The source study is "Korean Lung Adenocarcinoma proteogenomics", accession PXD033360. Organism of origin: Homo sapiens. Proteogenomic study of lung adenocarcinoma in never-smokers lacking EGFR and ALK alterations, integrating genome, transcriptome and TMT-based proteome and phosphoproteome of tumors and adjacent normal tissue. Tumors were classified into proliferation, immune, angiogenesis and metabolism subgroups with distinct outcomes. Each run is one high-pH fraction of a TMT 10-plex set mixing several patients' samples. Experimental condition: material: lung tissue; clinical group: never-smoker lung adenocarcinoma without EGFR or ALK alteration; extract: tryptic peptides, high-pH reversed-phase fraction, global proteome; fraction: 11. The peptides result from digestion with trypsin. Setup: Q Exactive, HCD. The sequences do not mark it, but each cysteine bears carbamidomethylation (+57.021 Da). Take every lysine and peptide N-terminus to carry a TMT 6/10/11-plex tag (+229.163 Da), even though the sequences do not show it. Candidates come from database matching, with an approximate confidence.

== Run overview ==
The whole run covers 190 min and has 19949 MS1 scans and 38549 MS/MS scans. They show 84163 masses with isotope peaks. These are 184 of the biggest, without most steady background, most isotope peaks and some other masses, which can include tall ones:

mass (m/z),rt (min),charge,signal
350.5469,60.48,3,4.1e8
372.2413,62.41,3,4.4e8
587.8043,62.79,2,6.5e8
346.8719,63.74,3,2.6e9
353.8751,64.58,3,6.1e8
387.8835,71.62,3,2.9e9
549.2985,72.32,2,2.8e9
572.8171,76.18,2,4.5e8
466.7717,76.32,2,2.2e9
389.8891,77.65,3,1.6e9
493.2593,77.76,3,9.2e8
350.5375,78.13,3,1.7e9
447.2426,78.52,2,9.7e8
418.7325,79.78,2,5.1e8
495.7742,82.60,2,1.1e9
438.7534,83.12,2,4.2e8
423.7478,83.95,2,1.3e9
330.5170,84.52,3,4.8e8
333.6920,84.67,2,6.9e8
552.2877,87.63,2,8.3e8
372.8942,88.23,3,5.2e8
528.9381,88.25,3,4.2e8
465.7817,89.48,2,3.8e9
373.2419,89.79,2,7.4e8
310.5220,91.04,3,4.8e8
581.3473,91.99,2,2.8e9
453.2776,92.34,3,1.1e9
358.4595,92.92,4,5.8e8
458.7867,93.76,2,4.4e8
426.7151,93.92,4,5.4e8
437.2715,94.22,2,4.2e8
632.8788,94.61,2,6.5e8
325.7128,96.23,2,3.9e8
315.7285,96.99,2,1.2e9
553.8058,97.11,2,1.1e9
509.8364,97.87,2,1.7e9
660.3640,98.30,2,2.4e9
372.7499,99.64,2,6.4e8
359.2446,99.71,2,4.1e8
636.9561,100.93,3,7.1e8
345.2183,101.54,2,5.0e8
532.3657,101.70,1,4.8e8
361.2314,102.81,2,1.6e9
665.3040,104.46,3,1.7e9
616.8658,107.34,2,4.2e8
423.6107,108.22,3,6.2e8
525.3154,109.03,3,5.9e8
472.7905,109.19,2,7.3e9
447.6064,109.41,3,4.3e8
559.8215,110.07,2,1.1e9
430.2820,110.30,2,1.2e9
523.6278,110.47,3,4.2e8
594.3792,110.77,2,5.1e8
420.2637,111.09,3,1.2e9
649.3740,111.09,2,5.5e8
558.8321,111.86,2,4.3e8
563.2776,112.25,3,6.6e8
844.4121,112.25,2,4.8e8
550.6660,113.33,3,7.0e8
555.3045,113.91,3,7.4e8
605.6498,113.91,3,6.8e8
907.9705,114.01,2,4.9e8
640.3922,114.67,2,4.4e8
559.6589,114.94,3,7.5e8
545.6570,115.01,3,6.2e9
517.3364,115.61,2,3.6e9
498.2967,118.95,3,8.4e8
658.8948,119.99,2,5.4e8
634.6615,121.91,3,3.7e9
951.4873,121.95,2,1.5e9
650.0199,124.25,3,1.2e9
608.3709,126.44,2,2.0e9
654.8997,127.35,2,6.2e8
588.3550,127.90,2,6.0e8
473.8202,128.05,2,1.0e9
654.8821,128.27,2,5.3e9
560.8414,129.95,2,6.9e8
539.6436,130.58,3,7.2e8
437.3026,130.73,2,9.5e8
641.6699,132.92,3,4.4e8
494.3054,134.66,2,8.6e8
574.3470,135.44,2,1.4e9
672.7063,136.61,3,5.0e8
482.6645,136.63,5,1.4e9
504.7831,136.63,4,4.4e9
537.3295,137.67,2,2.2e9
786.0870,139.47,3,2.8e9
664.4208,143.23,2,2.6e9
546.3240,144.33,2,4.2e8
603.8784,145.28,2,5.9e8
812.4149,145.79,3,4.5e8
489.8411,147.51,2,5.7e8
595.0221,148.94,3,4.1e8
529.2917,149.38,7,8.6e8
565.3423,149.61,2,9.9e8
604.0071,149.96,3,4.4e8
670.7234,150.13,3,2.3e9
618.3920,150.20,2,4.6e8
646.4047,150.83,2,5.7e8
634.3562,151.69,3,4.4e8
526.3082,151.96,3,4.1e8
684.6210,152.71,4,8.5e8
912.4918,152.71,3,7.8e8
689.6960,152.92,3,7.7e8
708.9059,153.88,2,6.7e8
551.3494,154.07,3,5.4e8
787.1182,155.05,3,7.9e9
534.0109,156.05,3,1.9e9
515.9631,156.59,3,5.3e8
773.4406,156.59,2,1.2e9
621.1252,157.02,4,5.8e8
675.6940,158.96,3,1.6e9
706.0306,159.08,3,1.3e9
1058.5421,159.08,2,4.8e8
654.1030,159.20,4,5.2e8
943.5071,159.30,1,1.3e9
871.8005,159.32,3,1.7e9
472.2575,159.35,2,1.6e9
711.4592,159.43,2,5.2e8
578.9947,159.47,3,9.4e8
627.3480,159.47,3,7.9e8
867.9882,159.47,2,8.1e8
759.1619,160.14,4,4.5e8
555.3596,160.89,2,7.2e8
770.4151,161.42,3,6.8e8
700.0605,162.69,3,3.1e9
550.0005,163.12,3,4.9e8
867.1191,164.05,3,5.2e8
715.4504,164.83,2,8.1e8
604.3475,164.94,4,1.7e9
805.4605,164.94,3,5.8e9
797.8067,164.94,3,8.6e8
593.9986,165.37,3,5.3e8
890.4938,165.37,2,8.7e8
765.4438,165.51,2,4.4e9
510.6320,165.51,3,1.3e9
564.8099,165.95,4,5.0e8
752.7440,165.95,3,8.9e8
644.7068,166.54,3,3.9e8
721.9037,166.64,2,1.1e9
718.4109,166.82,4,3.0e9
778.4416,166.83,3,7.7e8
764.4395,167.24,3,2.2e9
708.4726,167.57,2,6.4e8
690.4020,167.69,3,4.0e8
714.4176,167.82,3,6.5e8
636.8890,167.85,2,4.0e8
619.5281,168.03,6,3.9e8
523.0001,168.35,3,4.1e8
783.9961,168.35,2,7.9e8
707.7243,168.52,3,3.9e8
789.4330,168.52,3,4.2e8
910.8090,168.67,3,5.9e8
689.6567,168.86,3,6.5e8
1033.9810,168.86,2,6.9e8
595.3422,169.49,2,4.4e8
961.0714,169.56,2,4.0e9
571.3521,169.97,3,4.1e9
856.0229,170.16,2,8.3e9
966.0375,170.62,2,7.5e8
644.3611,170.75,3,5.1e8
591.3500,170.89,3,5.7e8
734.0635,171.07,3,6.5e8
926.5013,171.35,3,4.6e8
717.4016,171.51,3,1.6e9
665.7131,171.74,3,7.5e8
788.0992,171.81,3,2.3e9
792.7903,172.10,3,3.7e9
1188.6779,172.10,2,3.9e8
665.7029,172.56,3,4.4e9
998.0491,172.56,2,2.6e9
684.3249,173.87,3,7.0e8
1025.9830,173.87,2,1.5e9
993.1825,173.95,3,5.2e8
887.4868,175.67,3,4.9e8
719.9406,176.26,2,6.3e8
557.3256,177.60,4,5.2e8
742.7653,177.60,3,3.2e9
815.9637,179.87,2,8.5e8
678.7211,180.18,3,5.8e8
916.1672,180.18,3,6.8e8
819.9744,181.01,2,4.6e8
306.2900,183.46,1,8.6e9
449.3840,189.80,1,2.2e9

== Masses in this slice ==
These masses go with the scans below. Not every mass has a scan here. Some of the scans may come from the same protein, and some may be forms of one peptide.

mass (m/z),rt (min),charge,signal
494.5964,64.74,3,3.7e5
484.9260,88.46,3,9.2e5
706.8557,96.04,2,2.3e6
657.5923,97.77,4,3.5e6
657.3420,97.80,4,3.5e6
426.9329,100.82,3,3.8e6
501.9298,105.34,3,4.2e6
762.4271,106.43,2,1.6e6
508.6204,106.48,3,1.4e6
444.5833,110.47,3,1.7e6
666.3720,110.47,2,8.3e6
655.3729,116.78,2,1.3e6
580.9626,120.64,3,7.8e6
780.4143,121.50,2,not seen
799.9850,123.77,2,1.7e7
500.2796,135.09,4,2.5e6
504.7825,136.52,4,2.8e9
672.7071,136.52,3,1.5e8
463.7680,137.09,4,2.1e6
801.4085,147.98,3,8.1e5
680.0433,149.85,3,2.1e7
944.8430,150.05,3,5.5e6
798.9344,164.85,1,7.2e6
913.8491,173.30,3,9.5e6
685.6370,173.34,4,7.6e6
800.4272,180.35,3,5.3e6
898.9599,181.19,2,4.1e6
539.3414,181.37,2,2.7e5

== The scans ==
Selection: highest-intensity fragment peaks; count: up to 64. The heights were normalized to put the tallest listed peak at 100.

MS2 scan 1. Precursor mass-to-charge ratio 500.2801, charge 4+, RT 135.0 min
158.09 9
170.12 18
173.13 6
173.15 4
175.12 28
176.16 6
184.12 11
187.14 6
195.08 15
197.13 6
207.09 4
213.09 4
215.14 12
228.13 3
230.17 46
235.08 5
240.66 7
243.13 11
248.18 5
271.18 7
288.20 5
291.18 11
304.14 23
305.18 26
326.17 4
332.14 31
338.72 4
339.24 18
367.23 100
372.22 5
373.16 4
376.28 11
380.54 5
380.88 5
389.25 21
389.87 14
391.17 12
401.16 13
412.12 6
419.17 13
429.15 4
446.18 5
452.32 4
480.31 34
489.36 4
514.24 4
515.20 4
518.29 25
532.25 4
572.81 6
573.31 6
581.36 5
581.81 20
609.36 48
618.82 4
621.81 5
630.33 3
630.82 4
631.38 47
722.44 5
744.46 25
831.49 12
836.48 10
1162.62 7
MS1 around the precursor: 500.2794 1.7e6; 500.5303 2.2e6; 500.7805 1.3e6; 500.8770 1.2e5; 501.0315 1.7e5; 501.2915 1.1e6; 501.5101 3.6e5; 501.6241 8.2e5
Fragment annotation: 175.12 y1 +R, 288.20 y2 +L, 389.25 y3 +T, 518.29 y4 +E, 631.38 y5 +I, 744.46 y6 +I, 831.49 y7 +S, 1162.62 y10 +PD(-h2o)H, 581.81 y10^2, 367.23 b1 +H, 184.12 b1^2, 480.31 b2 +L, 240.66 b2^2, 609.36 b3 +E, 305.18 b3^2, 722.44 b4 +I, 836.48 b5 +N, 389.87 b8^3 +PD(-h2o)H, 158.09 y1-NH3, 271.18 y2-NH3, 372.22 y3-NH3, 572.81 y10-H2O^2, 630.33 y11-NH3^2, 618.82 b9-H2O^2, 339.24 a1, 452.32 a2, 581.36 a3, 187.14 internal TL-CO, 195.08 internal PD(-h2o), 197.13 internal TL-H2O, 207.09 internal D(-h2o)H-CO, 215.14 internal TL, 228.13 internal IN, 235.08 internal D(-h2o)H, 243.13 internal LE, 332.14 internal PD(-h2o)H, 419.17 internal PD(-h2o)HS, 446.18 internal NPD(-h2o)H, 532.25 internal PD(-h2o)HSI, 230.17 tag ion, 573.31 y10-H2O^2 isotope, 630.82 y11-NH3^2 isotope
Likeliest peptide: HLEINPD(-h2o)HSIIETLR (prob. 85%)

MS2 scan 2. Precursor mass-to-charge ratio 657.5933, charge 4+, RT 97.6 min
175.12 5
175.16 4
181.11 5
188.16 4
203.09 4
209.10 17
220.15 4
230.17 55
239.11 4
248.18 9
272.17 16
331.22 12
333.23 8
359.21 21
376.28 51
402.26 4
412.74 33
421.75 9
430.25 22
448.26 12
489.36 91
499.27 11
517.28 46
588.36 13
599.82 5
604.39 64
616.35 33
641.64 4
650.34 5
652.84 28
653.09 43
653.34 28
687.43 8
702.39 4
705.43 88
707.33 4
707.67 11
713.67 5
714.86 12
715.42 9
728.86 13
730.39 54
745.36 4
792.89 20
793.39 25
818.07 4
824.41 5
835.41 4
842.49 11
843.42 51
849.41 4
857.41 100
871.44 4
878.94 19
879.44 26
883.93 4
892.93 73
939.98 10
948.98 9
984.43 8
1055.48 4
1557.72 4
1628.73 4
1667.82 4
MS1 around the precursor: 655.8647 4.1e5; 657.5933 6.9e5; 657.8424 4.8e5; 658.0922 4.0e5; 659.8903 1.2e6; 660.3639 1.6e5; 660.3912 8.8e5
Fragment annotation: 376.28 y1 +K, 489.36 y2 +L, 604.39 y3 +D, 705.43 y4 +T, 842.49 y5 +H, 421.75 y5^2, 650.34 y9^2, 714.86 y10^2 +E, 948.98 y15^2, 359.21 b1 +E, 430.25 b2 +A, 517.28 b3 +S, 616.35 b4 +V, 730.39 b5 +N, 599.82 b10^2, 728.86 b12^2 +EE, 792.89 b13^2 +Q, 857.41 b14^2 +E, 892.93 b15^2 +A, 687.43 y4-H2O, 412.74 y5-H2O^2, 448.26 y6-H2O^2, 939.98 y15-H2O^2, 499.27 b3-H2O, 883.93 b15-H2O^2, 331.22 a1, 402.26 a2, 588.36 a4, 702.39 a5, 652.84 prec-H2O^4, 653.09 prec-NH3^4, 181.11 internal AH-CO, 209.10 internal AH, 239.11 internal HT, 230.17 tag ion, 653.34 prec-NH3^4 isotope, 793.39 b13^2 isotope
Likeliest peptide: EASVNPSGAREEQEAHTDLK with an M+1 precursor (prob. 99%)

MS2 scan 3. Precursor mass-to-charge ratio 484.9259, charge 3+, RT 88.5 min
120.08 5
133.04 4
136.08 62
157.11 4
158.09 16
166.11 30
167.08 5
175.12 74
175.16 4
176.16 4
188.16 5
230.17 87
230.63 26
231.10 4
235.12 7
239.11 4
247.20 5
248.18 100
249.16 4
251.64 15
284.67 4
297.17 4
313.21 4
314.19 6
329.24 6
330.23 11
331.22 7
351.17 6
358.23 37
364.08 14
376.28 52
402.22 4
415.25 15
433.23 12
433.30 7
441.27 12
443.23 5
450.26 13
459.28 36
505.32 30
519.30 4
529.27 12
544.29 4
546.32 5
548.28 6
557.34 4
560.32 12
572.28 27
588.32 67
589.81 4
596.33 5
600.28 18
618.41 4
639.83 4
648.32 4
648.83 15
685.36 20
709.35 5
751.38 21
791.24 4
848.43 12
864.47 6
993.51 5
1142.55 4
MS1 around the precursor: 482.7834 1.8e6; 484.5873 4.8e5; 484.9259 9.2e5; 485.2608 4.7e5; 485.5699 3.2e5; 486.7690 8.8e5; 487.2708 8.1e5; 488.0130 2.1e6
Fragment annotation: 175.12 y1 +R, 331.22 y2 +R, 166.11 y2^2, 230.63 y3^2 +E, 433.23 y6^2 +YLE, 548.28 y8^2 +TE, 358.23 b1 +Q, 459.28 b2 +T, 588.32 b3 +E, 751.38 b4 +Y, 864.47 b5 +L, 993.51 b6 +E, 639.83 b8^2 +ER, 157.11 y1-H2O, 158.09 y1-NH3, 313.21 y2-H2O, 314.19 y2-NH3, 443.23 y3-NH3, 572.28 y4-NH3, 685.36 y5-NH3, 848.43 y6-NH3, 441.27 b2-H2O, 330.23 a1, 560.32 a3, 231.10 internal TE, 136.08 imm. Y, 230.17 tag ion
Likeliest peptide: QTEYLEERR (prob. 99%)

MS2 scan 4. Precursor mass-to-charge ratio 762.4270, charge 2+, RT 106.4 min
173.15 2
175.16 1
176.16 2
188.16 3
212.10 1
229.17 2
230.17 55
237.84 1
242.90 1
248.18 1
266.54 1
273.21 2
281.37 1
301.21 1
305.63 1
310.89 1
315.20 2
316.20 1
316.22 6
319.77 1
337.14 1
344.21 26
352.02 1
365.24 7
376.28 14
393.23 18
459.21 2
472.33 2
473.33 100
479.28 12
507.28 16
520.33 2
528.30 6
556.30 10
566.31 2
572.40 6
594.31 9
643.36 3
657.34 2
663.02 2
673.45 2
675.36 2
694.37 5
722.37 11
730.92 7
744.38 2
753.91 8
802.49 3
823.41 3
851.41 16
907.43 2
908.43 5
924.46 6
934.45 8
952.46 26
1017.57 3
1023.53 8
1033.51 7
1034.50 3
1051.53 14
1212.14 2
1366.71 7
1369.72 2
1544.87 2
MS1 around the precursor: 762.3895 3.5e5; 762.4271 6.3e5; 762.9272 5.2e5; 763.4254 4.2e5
Fragment annotation: 376.28 y1 +K, 473.33 y2 +P, 572.40 y3 +V, 673.45 y4 +T, 802.49 y5 +E, 1017.57 y7 +SQ, 344.21 b1 +N, 507.28 b2 +Y, 594.31 b3 +S, 722.37 b4 +Q, 851.41 b5 +E, 952.46 b6 +T, 1051.53 b7 +V, 393.23 y5-NH3^2, 934.45 b6-H2O, 1033.51 b7-H2O, 1034.50 b7-NH3, 316.22 a1, 479.28 a2, 566.31 a3, 694.37 a4, 823.41 a5, 924.46 a6, 1023.53 a7, 753.91 prec-NH3^2, 230.17 tag ion
Likeliest peptide: NYSQETVPK (prob. 99%)

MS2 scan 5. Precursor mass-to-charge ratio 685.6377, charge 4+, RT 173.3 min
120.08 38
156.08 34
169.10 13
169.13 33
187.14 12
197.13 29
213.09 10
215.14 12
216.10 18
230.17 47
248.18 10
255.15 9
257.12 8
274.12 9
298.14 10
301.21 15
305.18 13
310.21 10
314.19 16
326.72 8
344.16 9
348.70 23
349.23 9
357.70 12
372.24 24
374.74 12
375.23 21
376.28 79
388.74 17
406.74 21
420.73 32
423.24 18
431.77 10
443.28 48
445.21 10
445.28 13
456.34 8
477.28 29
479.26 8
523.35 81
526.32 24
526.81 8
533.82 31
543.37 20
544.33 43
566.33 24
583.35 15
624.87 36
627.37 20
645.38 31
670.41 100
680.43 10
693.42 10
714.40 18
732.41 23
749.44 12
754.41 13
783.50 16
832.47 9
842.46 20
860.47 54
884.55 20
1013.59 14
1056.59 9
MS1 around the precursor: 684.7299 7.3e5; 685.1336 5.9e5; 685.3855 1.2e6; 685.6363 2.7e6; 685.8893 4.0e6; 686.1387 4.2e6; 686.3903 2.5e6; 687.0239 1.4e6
Fragment annotation: 376.28 y1 +K, 523.35 y2 +F, 670.41 y3 +F, 783.50 y4 +I, 884.55 y5 +T, 1013.59 y6 +E, 301.21 b1 +A, 372.24 b2 +A, 443.28 b3 +A, 544.33 b4 +T, 645.38 b5 +T, 732.41 b6 +S, 860.47 b7 +Q, 1056.59 b9 +PV, 526.32 b4-H2O, 627.37 b5-H2O, 714.40 b6-H2O, 842.46 b7-H2O, 832.47 a7, 169.13 internal PV-CO, 187.14 internal LT-CO, 197.13 internal PV, 215.14 internal LT, 216.10 internal SQ, 257.12 internal QQ, 310.21 internal PVL, 344.16 internal SQQ, 445.21 internal TSQQ, 120.08 imm. F, 230.17 tag ion
Likeliest peptide: AAATTSQPVLTSQQIETIFFK (prob. 99%)

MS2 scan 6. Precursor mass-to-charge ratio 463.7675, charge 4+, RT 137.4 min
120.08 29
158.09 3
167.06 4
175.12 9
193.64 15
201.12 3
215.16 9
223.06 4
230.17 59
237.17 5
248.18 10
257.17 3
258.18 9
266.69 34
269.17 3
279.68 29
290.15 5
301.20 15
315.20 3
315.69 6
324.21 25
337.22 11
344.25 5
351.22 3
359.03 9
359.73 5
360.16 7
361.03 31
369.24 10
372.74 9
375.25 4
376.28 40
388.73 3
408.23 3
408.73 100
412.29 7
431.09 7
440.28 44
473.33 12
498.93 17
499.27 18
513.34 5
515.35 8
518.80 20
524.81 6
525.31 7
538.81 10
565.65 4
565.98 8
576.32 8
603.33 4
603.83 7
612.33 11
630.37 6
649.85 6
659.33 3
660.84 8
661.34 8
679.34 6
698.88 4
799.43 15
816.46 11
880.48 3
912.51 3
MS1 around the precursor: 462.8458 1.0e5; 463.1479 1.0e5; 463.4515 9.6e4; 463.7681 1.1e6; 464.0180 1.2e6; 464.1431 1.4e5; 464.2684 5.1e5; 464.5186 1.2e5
Fragment annotation: 376.28 y1 +K, 266.69 y2^2 +R, 324.21 y3^2 +N(deam), 388.73 y4^2 +E, 518.80 y6^2 +LF, 576.32 y7^2 +D, 649.85 y8^2 +F, 193.64 b1^2 +R, 351.22 b4^2 +APF, 816.46 b5 +D, 408.73 b5^2, 538.81 b7^2 +LF, 603.33 b8^2 +E, 660.84 b9^2 +N(deam), 515.35 y2-NH3, 258.18 y2-NH3^2, 630.37 y3-NH3, 315.69 y3-NH3^2, 440.28 b2-NH3, 269.17 b3-NH3^2, 799.43 b5-NH3, 912.51 b6-NH3, 360.16 internal PFD, 120.08 imm. F, 230.17 tag ion, 661.34 b9^2 isotope
Likeliest peptide: RAPFDLFEN(deam)RK (prob. 99%)

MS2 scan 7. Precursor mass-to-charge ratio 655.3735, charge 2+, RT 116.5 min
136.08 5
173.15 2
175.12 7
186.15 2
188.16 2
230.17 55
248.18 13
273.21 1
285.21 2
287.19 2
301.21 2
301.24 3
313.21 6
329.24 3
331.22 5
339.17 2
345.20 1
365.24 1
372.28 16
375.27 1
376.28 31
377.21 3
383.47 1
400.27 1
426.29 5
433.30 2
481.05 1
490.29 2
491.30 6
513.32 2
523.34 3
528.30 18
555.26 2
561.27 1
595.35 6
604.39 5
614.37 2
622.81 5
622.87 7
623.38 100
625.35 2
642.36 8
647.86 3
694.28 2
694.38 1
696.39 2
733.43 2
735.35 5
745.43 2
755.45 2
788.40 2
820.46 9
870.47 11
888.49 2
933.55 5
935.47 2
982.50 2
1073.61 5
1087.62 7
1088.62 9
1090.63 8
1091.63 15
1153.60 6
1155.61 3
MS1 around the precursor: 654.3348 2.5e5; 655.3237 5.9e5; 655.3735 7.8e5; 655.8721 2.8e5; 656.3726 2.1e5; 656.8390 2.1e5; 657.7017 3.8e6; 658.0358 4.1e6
Fragment annotation: 376.28 y1 +K, 491.30 y2 +D, 604.39 y3 +I, 733.43 y4 +E, 820.46 y5 +S, 933.55 y6 +I, 377.21 b1 +M(ox), 490.29 b2 +I, 426.29 b2-CH4SO, 513.32 b3-CH4SO, 642.36 b4-CH4SO, 755.45 b5-CH4SO, 870.47 b6-CH4SO, 623.38 prec-CH4SO^2, 230.17 tag ion
Likeliest peptide: M(ox)ISEIDK (prob. 90%)

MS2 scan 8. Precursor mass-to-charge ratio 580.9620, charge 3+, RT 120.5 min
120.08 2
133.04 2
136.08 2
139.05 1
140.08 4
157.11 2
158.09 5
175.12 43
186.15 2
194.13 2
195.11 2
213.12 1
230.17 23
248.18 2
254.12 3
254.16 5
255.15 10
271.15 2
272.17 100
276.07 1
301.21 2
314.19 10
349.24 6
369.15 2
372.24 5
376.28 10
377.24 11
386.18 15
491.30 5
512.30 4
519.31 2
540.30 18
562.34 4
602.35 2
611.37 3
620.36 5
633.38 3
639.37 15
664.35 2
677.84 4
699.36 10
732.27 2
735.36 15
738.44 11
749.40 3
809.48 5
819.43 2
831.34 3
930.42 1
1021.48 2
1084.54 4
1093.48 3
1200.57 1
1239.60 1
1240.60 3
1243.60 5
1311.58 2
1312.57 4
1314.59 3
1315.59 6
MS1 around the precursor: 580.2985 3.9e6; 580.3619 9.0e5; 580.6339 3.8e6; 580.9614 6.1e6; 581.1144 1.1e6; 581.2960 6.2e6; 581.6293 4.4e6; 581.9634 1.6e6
Fragment annotation: 175.12 y1 +R, 272.17 y2 +P, 377.24 b1 +F, 540.30 b2 +Y, 639.37 b3 +V, 738.44 b4 +V, 809.48 b5 +A, 1084.54 b7 +CD, 677.84 b9^2 +NR, 735.36 b10^2 +D, 157.11 y1-H2O, 158.09 y1-NH3, 254.16 y2-H2O, 255.15 y2-NH3, 349.24 a1, 512.30 a2, 611.37 a3, 271.15 internal NR, 276.07 internal CD, 386.18 internal DNR, 120.08 imm. F, 133.04 imm. C(cam), 136.08 imm. Y, 230.17 tag ion
Likeliest peptide: FYVVACDNRDPR (prob. 99%)

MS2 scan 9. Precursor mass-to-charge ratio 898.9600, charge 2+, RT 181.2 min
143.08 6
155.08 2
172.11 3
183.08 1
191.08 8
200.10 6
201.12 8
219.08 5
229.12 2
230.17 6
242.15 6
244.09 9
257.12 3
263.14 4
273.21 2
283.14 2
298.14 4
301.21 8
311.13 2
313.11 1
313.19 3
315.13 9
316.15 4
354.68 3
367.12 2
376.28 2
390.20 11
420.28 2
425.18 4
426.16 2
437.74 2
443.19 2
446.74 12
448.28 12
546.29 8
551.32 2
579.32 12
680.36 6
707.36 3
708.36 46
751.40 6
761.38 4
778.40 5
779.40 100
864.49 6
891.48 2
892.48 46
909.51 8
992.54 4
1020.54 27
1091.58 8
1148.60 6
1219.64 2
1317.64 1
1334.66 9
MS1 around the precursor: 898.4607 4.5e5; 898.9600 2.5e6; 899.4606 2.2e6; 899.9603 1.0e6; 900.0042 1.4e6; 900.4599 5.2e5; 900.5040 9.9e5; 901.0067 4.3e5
Fragment annotation: 263.14 y2 +MI, 301.21 b1 +A, 448.28 b2 +F, 579.32 b3 +M, 708.36 b4 +E, 779.40 b5 +A, 892.48 b6 +L, 1020.54 b7 +Q, 1091.58 b8 +A, 1148.60 b9 +G, 1219.64 b10 +A, 1334.66 b11 +D, 761.38 b5-H2O, 1317.64 b11-NH3, 273.21 a1, 420.28 a2, 551.32 a3, 680.36 a4, 751.40 a5, 864.49 a6, 992.54 a7, 172.11 internal QA-CO, 191.08 internal SM-CO, 200.10 internal QA, 201.12 internal IS, 219.08 internal SM, 229.12 internal DI, 242.15 internal LQ, 244.09 internal GAD, 257.12 internal QAG, 298.14 internal DIS-H2O, 313.19 internal ALQ, 315.13 internal AGAD, 316.15 internal DIS, 230.17 tag ion
Likeliest peptide: AFMEALQAGADISMI (prob. 99%)

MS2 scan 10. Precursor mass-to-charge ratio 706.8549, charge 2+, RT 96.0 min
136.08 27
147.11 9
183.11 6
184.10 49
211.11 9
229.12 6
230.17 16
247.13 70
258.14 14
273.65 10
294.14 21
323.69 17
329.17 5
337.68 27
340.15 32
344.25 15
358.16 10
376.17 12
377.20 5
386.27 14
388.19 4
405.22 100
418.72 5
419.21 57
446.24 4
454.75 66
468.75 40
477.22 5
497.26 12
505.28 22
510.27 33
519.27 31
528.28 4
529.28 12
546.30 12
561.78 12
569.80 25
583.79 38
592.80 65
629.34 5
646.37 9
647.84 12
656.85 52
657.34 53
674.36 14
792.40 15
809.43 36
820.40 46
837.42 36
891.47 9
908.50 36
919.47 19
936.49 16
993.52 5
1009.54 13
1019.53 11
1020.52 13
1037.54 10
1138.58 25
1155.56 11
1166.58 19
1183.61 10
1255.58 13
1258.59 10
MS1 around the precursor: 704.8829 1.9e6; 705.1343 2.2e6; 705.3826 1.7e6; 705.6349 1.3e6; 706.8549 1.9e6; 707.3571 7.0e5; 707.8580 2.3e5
Fragment annotation: no ion series assigned
Likeliest peptide: unidentified

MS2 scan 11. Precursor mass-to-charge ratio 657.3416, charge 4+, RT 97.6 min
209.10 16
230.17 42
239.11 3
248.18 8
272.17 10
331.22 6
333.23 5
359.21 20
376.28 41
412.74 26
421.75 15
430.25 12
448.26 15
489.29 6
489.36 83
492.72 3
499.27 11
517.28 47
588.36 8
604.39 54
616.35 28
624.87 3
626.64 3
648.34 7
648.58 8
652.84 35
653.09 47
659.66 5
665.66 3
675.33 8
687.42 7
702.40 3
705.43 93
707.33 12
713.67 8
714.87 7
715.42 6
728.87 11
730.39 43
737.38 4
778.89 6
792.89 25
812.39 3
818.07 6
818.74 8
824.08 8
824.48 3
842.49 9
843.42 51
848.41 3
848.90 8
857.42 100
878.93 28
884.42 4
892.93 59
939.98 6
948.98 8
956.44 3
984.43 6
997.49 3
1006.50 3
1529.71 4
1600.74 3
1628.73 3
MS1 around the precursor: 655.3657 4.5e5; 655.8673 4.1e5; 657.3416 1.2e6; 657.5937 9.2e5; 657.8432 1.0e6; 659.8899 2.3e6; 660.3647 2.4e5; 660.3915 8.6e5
Fragment annotation: 376.28 y1 +K, 489.36 y2 +L, 604.39 y3 +D, 705.43 y4 +T, 842.49 y5 +H, 421.75 y5^2, 714.87 y10^2, 948.98 y15^2, 359.21 b1 +E, 430.25 b2 +A, 517.28 b3 +S, 616.35 b4 +V, 730.39 b5 +N, 728.87 b12^2, 792.89 b13^2 +Q, 857.42 b14^2 +E, 892.93 b15^2 +A, 687.42 y4-H2O, 824.48 y5-H2O, 412.74 y5-H2O^2, 448.26 y6-H2O^2, 939.98 y15-H2O^2, 997.49 y16-NH3^2, 499.27 b3-H2O, 848.41 b14-H2O^2, 848.90 b14-NH3^2, 884.42 b15-NH3^2, 331.22 a1, 489.29 a3, 588.36 a4, 702.40 a5, 652.84 prec-H2O^4, 653.09 prec-NH3^4, 209.10 internal AH, 239.11 internal HT, 230.17 tag ion
Likeliest peptide: EASVNPSGAREEQEAHTDLK (prob. 99%)

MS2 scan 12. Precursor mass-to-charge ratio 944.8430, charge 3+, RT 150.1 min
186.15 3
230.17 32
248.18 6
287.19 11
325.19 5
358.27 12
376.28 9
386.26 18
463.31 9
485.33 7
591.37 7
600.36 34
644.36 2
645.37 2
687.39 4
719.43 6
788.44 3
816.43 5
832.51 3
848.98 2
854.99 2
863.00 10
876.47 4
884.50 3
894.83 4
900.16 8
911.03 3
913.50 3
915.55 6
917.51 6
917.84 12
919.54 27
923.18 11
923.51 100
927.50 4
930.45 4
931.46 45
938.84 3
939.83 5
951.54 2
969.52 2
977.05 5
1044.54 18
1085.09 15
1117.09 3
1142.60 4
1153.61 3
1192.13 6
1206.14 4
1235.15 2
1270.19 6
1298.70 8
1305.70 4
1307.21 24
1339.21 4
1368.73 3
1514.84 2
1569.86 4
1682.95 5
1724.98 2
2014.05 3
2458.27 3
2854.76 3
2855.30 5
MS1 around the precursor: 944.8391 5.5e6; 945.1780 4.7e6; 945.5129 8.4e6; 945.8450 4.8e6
Fragment annotation: 376.28 y1 +K, 463.31 y2 +S, 591.37 y3 +Q, 719.43 y4 +Q, 832.51 y5 +L, 951.54 y14^2, 1117.09 y17^2 +SED, 287.19 b1 +G, 386.26 b2 +V, 485.33 b3 +V, 600.36 b4 +D, 687.39 b5 +S, 816.43 b6 +E, 931.46 b7 +D, 1044.54 b8 +L, 1368.73 b11 +PLN, 927.50 b15^2, 915.55 y6-CH4SO, 1514.84 y11-CH4SO, 1724.98 y13-CH4SO, 919.54 y14-CH4SO^2, 1085.09 y17-CH4SO^2, 358.27 a2, 788.44 a6, 923.51 prec-CH4SO^3, 938.84 prec-H2O^3, 325.19 internal PLN, 230.17 tag ion
Likeliest peptide: GVVDSEDLPLNISREM(ox)LQQSK (prob. 99%)

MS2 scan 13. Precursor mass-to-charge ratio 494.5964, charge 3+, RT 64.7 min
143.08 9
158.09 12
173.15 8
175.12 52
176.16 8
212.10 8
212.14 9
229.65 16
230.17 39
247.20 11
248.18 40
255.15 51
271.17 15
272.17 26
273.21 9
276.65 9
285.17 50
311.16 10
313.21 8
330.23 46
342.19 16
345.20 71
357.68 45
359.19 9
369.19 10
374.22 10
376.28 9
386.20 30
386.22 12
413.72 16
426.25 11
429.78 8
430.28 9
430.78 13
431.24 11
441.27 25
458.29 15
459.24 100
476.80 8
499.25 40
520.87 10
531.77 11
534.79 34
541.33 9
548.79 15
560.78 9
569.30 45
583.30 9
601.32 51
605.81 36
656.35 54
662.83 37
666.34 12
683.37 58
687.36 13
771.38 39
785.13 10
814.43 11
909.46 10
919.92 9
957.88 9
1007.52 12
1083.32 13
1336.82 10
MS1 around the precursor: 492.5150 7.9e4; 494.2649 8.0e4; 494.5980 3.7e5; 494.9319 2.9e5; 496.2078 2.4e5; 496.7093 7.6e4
Fragment annotation: 175.12 y1 +R, 272.17 y2 +P, 386.22 y3 +N, 656.35 y6 +GNV, 569.30 y10^2, 345.20 b1 +D, 459.24 b2 +N, 413.72 b5^2 +PNR, 499.25 b7^2 +GN, 548.79 b8^2 +V, 605.81 b9^2 +N, 158.09 y1-NH3, 255.15 y2-NH3, 369.19 y3-NH3, 909.46 y8-NH3, 560.78 y10-NH3^2, 431.24 a2, 230.17 tag ion
Likeliest peptide: DNPNRGNVNPR (prob. 99%)

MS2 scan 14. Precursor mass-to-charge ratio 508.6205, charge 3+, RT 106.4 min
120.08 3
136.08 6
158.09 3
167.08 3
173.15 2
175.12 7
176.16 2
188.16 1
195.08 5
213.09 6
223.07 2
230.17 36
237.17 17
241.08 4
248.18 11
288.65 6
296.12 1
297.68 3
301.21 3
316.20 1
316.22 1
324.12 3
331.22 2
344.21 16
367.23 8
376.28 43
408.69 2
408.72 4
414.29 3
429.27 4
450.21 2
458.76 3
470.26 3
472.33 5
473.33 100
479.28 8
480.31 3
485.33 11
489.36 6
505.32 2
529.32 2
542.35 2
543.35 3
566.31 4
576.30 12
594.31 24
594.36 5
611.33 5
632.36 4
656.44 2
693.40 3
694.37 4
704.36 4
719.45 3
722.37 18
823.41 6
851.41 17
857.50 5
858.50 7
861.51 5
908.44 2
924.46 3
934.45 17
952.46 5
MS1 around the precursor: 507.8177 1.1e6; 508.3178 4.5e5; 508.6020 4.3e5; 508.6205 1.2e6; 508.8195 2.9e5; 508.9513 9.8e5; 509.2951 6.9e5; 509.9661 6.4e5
The same neutral mass as scan 4, in a different charge state and at about the same time. Recurring here: that scan's b1, b3, b4, b5, b6, y1 and y2.
Fragment annotation: 376.28 y1 +K, 473.33 y2 +P, 237.17 y2^2, 344.21 b1 +N, 594.31 b3 +YS, 722.37 b4 +Q, 851.41 b5 +E, 952.46 b6 +T, 576.30 b3-H2O, 704.36 b4-H2O, 934.45 b6-H2O, 316.22 a1, 479.28 a2, 566.31 a3, 694.37 a4, 823.41 a5, 924.46 a6, 136.08 imm. Y, 230.17 tag ion
Likeliest peptide: NYSQETVPK (prob. 99%)

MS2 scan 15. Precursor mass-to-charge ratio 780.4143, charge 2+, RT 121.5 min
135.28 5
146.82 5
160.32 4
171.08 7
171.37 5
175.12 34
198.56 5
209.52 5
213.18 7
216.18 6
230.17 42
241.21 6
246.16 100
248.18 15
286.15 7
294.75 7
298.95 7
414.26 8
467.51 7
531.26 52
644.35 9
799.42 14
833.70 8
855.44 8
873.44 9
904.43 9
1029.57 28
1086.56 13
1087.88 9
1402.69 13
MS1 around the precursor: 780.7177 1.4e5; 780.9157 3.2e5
Fragment annotation: 175.12 y1 +R, 246.16 y2 +A, 1029.57 y9, 531.26 b3 +GED, 644.35 b4 +I, 873.44 b6 +QT, 1086.56 b8 +VN, 855.44 b6-H2O, 230.17 tag ion
Likeliest peptide: GEDIQTVNIDAR (prob. 90%)

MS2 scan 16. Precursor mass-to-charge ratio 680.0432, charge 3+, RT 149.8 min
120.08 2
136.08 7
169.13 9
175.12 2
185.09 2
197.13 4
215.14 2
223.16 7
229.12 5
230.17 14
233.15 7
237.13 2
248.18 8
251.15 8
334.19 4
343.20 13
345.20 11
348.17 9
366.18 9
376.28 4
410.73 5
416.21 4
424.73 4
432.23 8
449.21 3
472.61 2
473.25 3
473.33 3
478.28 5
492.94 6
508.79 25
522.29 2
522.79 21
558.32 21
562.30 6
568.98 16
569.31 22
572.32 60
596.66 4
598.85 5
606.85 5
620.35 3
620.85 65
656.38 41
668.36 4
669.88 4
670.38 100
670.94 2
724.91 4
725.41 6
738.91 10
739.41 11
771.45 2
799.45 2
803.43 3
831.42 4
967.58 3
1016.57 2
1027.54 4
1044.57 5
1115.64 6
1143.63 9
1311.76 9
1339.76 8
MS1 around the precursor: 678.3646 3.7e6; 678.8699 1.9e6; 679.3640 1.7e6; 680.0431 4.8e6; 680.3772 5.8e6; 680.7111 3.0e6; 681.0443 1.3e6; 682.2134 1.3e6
Fragment annotation: 233.15 y2 +TI, 345.20 b1 +D, 432.23 b2 +S, 343.20 b4^2 +PR, 424.73 b5^2 +Y, 473.25 b6^2 +P, 1044.57 b7 +V, 522.79 b7^2, 1143.63 b8 +V, 572.32 b8^2, 620.85 b9^2 +P, 1339.76 b10 +V, 670.38 b10^2, 738.91 b11^2 +H, 215.14 y2-H2O, 668.36 b4-NH3, 334.19 b4-H2O^2, 831.42 b5-NH3, 416.21 b5-NH3^2, 1027.54 b7-NH3, 1016.57 a7, 1115.64 a8, 1311.76 a10, 169.13 internal PV-CO, 185.09 internal SP, 197.13 internal PV, 223.16 internal HL-CO, 229.12 internal LD, 237.13 internal VH, 251.15 internal HL, 366.18 internal HLD, 562.30 internal PVHLD, 136.08 imm. Y, 230.17 tag ion, 739.41 b11^2 isotope
Likeliest peptide: DSPRYPVVPVHLDTTI (prob. 99%)

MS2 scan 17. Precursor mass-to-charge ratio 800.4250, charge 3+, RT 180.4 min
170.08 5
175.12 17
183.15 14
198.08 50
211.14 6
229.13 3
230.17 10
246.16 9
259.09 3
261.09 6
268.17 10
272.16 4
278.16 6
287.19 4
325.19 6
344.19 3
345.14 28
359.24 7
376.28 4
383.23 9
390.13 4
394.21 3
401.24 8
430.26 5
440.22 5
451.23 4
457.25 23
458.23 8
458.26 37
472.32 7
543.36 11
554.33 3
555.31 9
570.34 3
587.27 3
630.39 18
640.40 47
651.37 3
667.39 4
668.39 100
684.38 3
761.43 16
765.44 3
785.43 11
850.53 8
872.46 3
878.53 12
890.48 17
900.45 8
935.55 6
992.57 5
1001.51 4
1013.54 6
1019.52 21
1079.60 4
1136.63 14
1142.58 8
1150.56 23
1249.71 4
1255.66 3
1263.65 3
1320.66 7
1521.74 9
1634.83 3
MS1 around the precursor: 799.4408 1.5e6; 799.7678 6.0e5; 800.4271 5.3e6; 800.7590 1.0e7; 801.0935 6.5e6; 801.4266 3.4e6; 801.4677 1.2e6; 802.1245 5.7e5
Fragment annotation: 175.12 y1 +R, 246.16 y2 +A, 359.24 y3 +L, 472.32 y4 +L, 543.36 y5 +A, 630.39 y6 +S, 761.43 y7 +M, 890.48 y8 +E, 1019.52 y9 +E, 1150.56 y10 +M, 1263.65 y11 +L, 1320.66 y12 +G, 1521.74 y15 +GGS, 1634.83 y16 +L, 287.19 b1 +G, 401.24 b2 +N, 458.26 b3 +G, 555.31 b4 +P, 668.39 b5 +L, 765.44 b6 +P, 878.53 b7 +L, 935.55 b8 +G, 992.57 b9 +G, 1079.60 b10 +S, 1136.63 b11 +G, 1249.71 b12 +L, 229.13 y2-NH3, 872.46 y8-H2O, 1001.51 y9-H2O, 383.23 b2-H2O, 651.37 b5-NH3, 430.26 a3, 640.40 a5, 850.53 a7, 183.15 internal PL-CO, 211.14 internal PL, 259.09 internal EE, 261.09 internal ME, 268.17 internal GPL, 272.16 internal SAL, 325.19 internal PLGG, 390.13 internal MEE, 230.17 tag ion
Likeliest peptide: GNGPLPLGGSGLMEEMSALLAR (prob. 99%)

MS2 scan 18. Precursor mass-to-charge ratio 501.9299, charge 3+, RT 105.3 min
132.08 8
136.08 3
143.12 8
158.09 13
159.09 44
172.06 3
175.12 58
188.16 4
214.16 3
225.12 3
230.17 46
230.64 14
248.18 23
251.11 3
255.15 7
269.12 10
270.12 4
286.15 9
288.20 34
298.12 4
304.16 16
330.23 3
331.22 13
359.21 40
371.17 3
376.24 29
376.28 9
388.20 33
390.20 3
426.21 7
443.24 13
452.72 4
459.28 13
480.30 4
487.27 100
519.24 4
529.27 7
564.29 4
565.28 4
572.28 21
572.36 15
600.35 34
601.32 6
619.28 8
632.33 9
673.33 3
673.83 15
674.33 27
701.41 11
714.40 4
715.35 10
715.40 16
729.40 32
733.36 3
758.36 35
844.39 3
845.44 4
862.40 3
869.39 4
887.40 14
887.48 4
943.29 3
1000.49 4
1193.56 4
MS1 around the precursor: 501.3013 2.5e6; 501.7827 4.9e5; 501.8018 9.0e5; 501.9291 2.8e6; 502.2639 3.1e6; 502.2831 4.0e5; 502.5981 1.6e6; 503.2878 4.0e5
Fragment annotation: 175.12 y1 +R, 304.16 y2 +E, 230.64 y3^2 +R, 388.20 y5^2 +WE, 452.72 y6^2 +E, 359.21 b1 +E, 487.27 b2 +Q, 600.35 b3 +L, 729.40 b4 +E, 158.09 y1-NH3, 286.15 y2-H2O, 443.24 y3-NH3, 572.28 y4-NH3, 758.36 y5-NH3, 887.40 y6-NH3, 1000.49 y7-NH3, 564.29 y8-H2O^2, 331.22 a1, 459.28 a2, 572.36 a3, 701.41 a4, 159.09 imm. W, 230.17 tag ion
Likeliest peptide: EQLEWERER (prob. 99%)

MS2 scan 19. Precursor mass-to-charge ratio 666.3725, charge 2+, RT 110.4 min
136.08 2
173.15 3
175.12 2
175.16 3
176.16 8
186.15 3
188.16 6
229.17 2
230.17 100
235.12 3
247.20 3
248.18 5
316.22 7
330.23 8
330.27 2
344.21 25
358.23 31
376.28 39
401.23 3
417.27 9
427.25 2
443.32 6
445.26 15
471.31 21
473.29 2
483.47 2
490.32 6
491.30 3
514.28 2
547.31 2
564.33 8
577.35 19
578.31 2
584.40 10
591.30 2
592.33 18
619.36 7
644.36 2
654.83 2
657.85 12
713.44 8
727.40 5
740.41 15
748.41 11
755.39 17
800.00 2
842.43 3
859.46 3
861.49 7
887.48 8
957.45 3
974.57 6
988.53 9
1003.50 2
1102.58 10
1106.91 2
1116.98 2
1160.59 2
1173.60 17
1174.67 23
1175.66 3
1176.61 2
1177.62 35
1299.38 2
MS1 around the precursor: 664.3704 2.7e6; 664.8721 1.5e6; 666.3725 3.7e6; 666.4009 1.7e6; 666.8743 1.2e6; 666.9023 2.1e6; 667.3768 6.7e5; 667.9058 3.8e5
Fragment annotation: 376.28 y1 +K, 490.32 y2 +N, 577.35 y3 +S, 740.41 y4 +Y, 887.48 y5 +F, 988.53 y6 +T, 344.21 b1 +N, 445.26 b2 +T, 592.33 b3 +F, 755.39 b4 +Y, 842.43 b5 +S, 473.29 y2-NH3, 427.25 b2-H2O, 316.22 a1, 417.27 a2, 564.33 a3, 727.40 a4, 657.85 prec-NH3^2, 136.08 imm. Y, 230.17 tag ion
Likeliest peptide: NTFYSNK (prob. 99%)

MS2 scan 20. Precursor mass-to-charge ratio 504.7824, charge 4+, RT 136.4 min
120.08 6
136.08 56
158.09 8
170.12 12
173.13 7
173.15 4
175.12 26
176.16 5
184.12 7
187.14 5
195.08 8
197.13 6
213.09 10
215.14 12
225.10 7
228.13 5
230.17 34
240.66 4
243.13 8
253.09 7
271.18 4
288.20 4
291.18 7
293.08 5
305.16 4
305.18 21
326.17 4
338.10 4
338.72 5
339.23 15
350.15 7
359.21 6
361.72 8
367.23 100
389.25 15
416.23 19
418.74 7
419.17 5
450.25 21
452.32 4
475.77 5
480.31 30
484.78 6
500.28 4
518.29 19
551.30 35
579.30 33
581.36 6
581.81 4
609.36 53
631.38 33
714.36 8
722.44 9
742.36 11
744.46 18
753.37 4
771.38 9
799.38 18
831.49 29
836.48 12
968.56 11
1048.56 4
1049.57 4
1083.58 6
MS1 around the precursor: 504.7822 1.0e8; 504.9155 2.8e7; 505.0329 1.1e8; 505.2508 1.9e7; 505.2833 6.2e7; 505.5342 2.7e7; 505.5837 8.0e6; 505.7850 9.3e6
Relative to scan 1, this peptide measures about 18.01 Da heavier. Recurring here: that scan's b5, y1, y2, y3, y4, y5, y6 and y7.
Fragment annotation: 175.12 y1 +R, 288.20 y2 +L, 389.25 y3 +T, 518.29 y4 +E, 631.38 y5 +I, 744.46 y6 +I, 831.49 y7 +S, 968.56 y8 +H, 484.78 y8^2, 1083.58 y9 +D, 367.23 b1 +H, 184.12 b1^2, 480.31 b2 +L, 240.66 b2^2, 609.36 b3 +E, 305.18 b3^2, 722.44 b4 +I, 361.72 b4^2, 836.48 b5 +N, 418.74 b5^2, 1048.56 b7 +PD, 500.28 b11^3, 158.09 y1-NH3, 271.18 y2-NH3, 475.77 y8-H2O^2, 581.81 y10-H2O^2, 339.23 a1, 452.32 a2, 581.36 a3, 187.14 internal TL-CO, 197.13 internal TL-H2O, 213.09 internal PD, 215.14 internal TL, 225.10 internal HS, 228.13 internal IN, 243.13 internal LE, 253.09 internal DH, 350.15 internal PDH, 230.17 tag ion, 1049.57 b7 isotope
Likeliest peptide: HLEINPDHSIIETLR (prob. 99%)
Apparently also in the isolation window: EGYYGYTGAFR, charge 3, m/z 504.92; its peaks: 416.23 b2, 450.25 y4, 579.30 b3, 742.36 b4, 771.38 y7, 799.38 b5

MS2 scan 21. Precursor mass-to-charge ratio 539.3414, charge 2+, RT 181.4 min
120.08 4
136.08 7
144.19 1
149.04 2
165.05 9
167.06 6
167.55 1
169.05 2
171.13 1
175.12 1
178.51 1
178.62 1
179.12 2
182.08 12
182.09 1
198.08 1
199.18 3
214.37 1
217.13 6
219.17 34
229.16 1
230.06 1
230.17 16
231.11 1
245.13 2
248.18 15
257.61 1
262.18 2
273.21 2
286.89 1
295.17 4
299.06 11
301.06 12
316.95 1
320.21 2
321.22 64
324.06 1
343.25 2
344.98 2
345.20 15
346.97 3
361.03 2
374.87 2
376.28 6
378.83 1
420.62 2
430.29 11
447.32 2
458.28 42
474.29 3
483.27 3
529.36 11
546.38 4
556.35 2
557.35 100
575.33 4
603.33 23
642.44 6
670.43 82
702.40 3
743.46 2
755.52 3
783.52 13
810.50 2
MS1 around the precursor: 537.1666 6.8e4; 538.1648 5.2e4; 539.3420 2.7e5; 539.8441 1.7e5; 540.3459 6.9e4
Fragment annotation: 182.08 y1 +Y, 295.17 y2 +L, 345.20 b1 +D, 458.28 b2 +L, 557.35 b3 +V, 670.43 b4 +I, 783.52 b5 +L, 430.29 a2, 529.36 a3, 642.44 a4, 755.52 a5, 136.08 imm. Y, 230.17 tag ion
Likeliest peptide: DLVILLY (prob. 95%)

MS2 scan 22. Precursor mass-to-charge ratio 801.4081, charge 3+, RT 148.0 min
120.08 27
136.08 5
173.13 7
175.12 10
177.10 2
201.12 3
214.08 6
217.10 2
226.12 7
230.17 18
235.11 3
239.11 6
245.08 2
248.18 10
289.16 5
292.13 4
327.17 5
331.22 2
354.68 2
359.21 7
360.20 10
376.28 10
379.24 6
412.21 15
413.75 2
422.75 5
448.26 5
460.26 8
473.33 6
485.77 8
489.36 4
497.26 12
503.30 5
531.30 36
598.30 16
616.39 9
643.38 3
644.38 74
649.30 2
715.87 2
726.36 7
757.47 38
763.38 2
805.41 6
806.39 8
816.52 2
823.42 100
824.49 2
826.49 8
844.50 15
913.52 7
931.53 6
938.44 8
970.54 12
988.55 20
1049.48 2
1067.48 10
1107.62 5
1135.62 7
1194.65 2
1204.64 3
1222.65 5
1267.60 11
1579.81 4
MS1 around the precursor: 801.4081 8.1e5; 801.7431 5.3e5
Fragment annotation: 175.12 y1 +R, 289.16 y2 +N, 360.20 y3 +A, 497.26 y4 +H, 598.30 y5 +T, 726.36 y6 +Q, 823.42 y7 +P, 412.21 y7^2, 938.44 y8 +D, 1067.48 y9 +E, 1267.60 y11 +SL, 359.21 b1 +E, 460.26 b2 +T, 531.30 b3 +A, 644.38 b4 +L, 757.47 b5 +L, 844.50 b6 +S, 931.53 b7 +S, 988.55 b8 +G, 1135.62 b9 +F, 1222.65 b10 +S, 1579.81 b13 +LED, 354.68 y6-H2O^2, 805.41 y7-H2O, 806.39 y7-NH3, 1049.48 y9-H2O, 826.49 b6-H2O, 913.52 b7-H2O, 970.54 b8-H2O, 1204.64 b10-H2O, 331.22 a1, 503.30 a3, 616.39 a4, 1107.62 a9, 173.13 internal LS-CO, 201.12 internal LS, 217.10 internal FS-H2O, 226.12 internal PQ, 235.11 internal FS, 239.11 internal TH, 245.08 internal ED, 292.13 internal SGF, 327.17 internal PQT, 649.30 internal PQTHAN, 120.08 imm. F, 230.17 tag ion
Likeliest peptide: ETALLSSGFSLEDPQTHANR (prob. 99%)

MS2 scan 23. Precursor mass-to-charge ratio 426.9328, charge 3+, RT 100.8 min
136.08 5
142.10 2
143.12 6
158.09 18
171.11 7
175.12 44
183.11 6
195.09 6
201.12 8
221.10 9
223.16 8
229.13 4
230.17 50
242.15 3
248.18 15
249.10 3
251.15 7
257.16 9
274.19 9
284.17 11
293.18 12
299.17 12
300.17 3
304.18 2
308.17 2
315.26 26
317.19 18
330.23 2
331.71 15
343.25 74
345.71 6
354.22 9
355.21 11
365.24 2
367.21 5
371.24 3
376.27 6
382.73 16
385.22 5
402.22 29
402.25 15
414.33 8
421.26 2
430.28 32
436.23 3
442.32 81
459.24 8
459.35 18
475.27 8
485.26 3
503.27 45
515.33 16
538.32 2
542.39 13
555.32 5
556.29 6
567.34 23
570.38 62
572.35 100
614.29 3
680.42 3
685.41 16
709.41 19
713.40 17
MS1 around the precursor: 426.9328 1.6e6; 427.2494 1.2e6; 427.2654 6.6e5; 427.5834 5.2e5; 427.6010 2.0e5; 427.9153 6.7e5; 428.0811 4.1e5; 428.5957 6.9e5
Fragment annotation: 175.12 y1 +R, 274.19 y2 +V, 402.25 y3 +Q, 515.33 y4 +L, 572.35 y5 +G, 709.41 y6 +H, 355.21 y6^2, 343.25 b1 +L, 442.32 b2 +V, 570.38 b3 +Q, 354.22 b4^2 +H, 382.73 b5^2 +G, 158.09 y1-NH3, 257.16 y2-NH3, 385.22 y3-NH3, 555.32 y5-NH3, 345.71 b4-NH3^2, 315.26 a1, 414.33 a2, 542.39 a3, 421.26 prec-NH3^3, 143.12 internal GL-CO, 171.11 internal GL, 195.09 internal HG, 242.15 internal LQ, 299.17 internal GLQ, 308.17 internal HGL, 436.23 internal QHGL, 230.17 tag ion
Likeliest peptide: LVQHGLQVR (prob. 99%)
Apparently also in the isolation window: GDTPLHIAAR, charge 3, m/z 427.25; its peaks: 317.19 y3, 402.22 b2, 430.28 y4, 503.27 b3, 567.34 y5, 680.42 y6, 713.40 b5

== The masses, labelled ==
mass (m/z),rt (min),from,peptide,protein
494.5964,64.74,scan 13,DNPNRGNVNPR,WASF2
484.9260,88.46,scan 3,QTEYLEERR,HSP90AA1 (or a close relative)
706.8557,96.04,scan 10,not assigned,-
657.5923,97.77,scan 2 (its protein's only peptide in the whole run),EASVNPSGAREEQEAHTDLK with an M+1 precursor,RTL1 (rests on one peptide)
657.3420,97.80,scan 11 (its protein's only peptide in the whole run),EASVNPSGAREEQEAHTDLK,RTL1 (rests on one peptide)
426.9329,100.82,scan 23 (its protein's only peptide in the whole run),LVQHGLQVR,SETDB1 (rests on one peptide)
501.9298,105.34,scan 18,EQLEWERER,ENAH
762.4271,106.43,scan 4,NYSQETVPK,KIAA1217
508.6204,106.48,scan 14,NYSQETVPK,KIAA1217
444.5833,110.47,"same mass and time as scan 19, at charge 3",NTFYSNK,HSP90AA1 (or a close relative)
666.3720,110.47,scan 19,NTFYSNK,HSP90AA1 (or a close relative)
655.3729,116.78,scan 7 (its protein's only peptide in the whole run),M(ox)ISEIDK,CETN2 (rests on one peptide)
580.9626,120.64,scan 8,FYVVACDNRDPR,RNASE3
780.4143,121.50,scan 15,GEDIQTVNIDAR,KIAA1217
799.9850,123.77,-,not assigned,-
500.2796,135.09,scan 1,HLEINPD(-h2o)HSIIETLR,HSP90AA1
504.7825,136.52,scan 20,HLEINPDHSIIETLR,HSP90AA1
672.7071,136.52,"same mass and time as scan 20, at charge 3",HLEINPDHSIIETLR,HSP90AA1
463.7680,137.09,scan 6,RAPFDLFEN(deam)RK,HSP90AA1
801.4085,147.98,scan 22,ETALLSSGFSLEDPQTHANR,HSP90AA1
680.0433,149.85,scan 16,DSPRYPVVPVHLDTTI,RNASE3
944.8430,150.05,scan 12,GVVDSEDLPLNISREM(ox)LQQSK,HSP90AA1 (or a close relative)
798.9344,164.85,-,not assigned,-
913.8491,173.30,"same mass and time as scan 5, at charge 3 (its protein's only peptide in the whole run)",AAATTSQPVLTSQQIETIFFK,BCR (rests on one peptide)
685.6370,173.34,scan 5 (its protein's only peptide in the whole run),AAATTSQPVLTSQQIETIFFK,BCR (rests on one peptide)
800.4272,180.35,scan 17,GNGPLPLGGSGLMEEMSALLAR,ENAH
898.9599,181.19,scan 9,AFMEALQAGADISMI,HSP90AA1 (or a close relative)
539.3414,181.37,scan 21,DLVILLY,HSP90AA1 (or a close relative)

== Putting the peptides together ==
- Scans 1, 3, 6, 9, 12, 19, 20, 21 and 22: 8 peptides of Heat shock protein HSP 90-alpha (HSP90AA1, P07900). These scans cover residues 35-41, 117-131, 194-202, 346-356, 387-407, 633-647 and 661-687 of its 732 residues. 5 of the peptides could also come from a close relative.
- Scans 4, 14 and 15: 2 peptides of Sickle tail protein homolog (KIAA1217, Q5T5P2). These scans cover residues 1257-1265 and 1408-1419 of its 1943 residues.
- Scans 8 and 16: 2 peptides of Eosinophil cationic protein (RNASE3, P12724). These scans cover residues 133-160 of its 160 residues.
- Scans 17 and 18: 2 peptides of Protein enabled homolog (ENAH, Q8N8S7). These scans cover residues 254-262 and 433-454 of its 591 residues.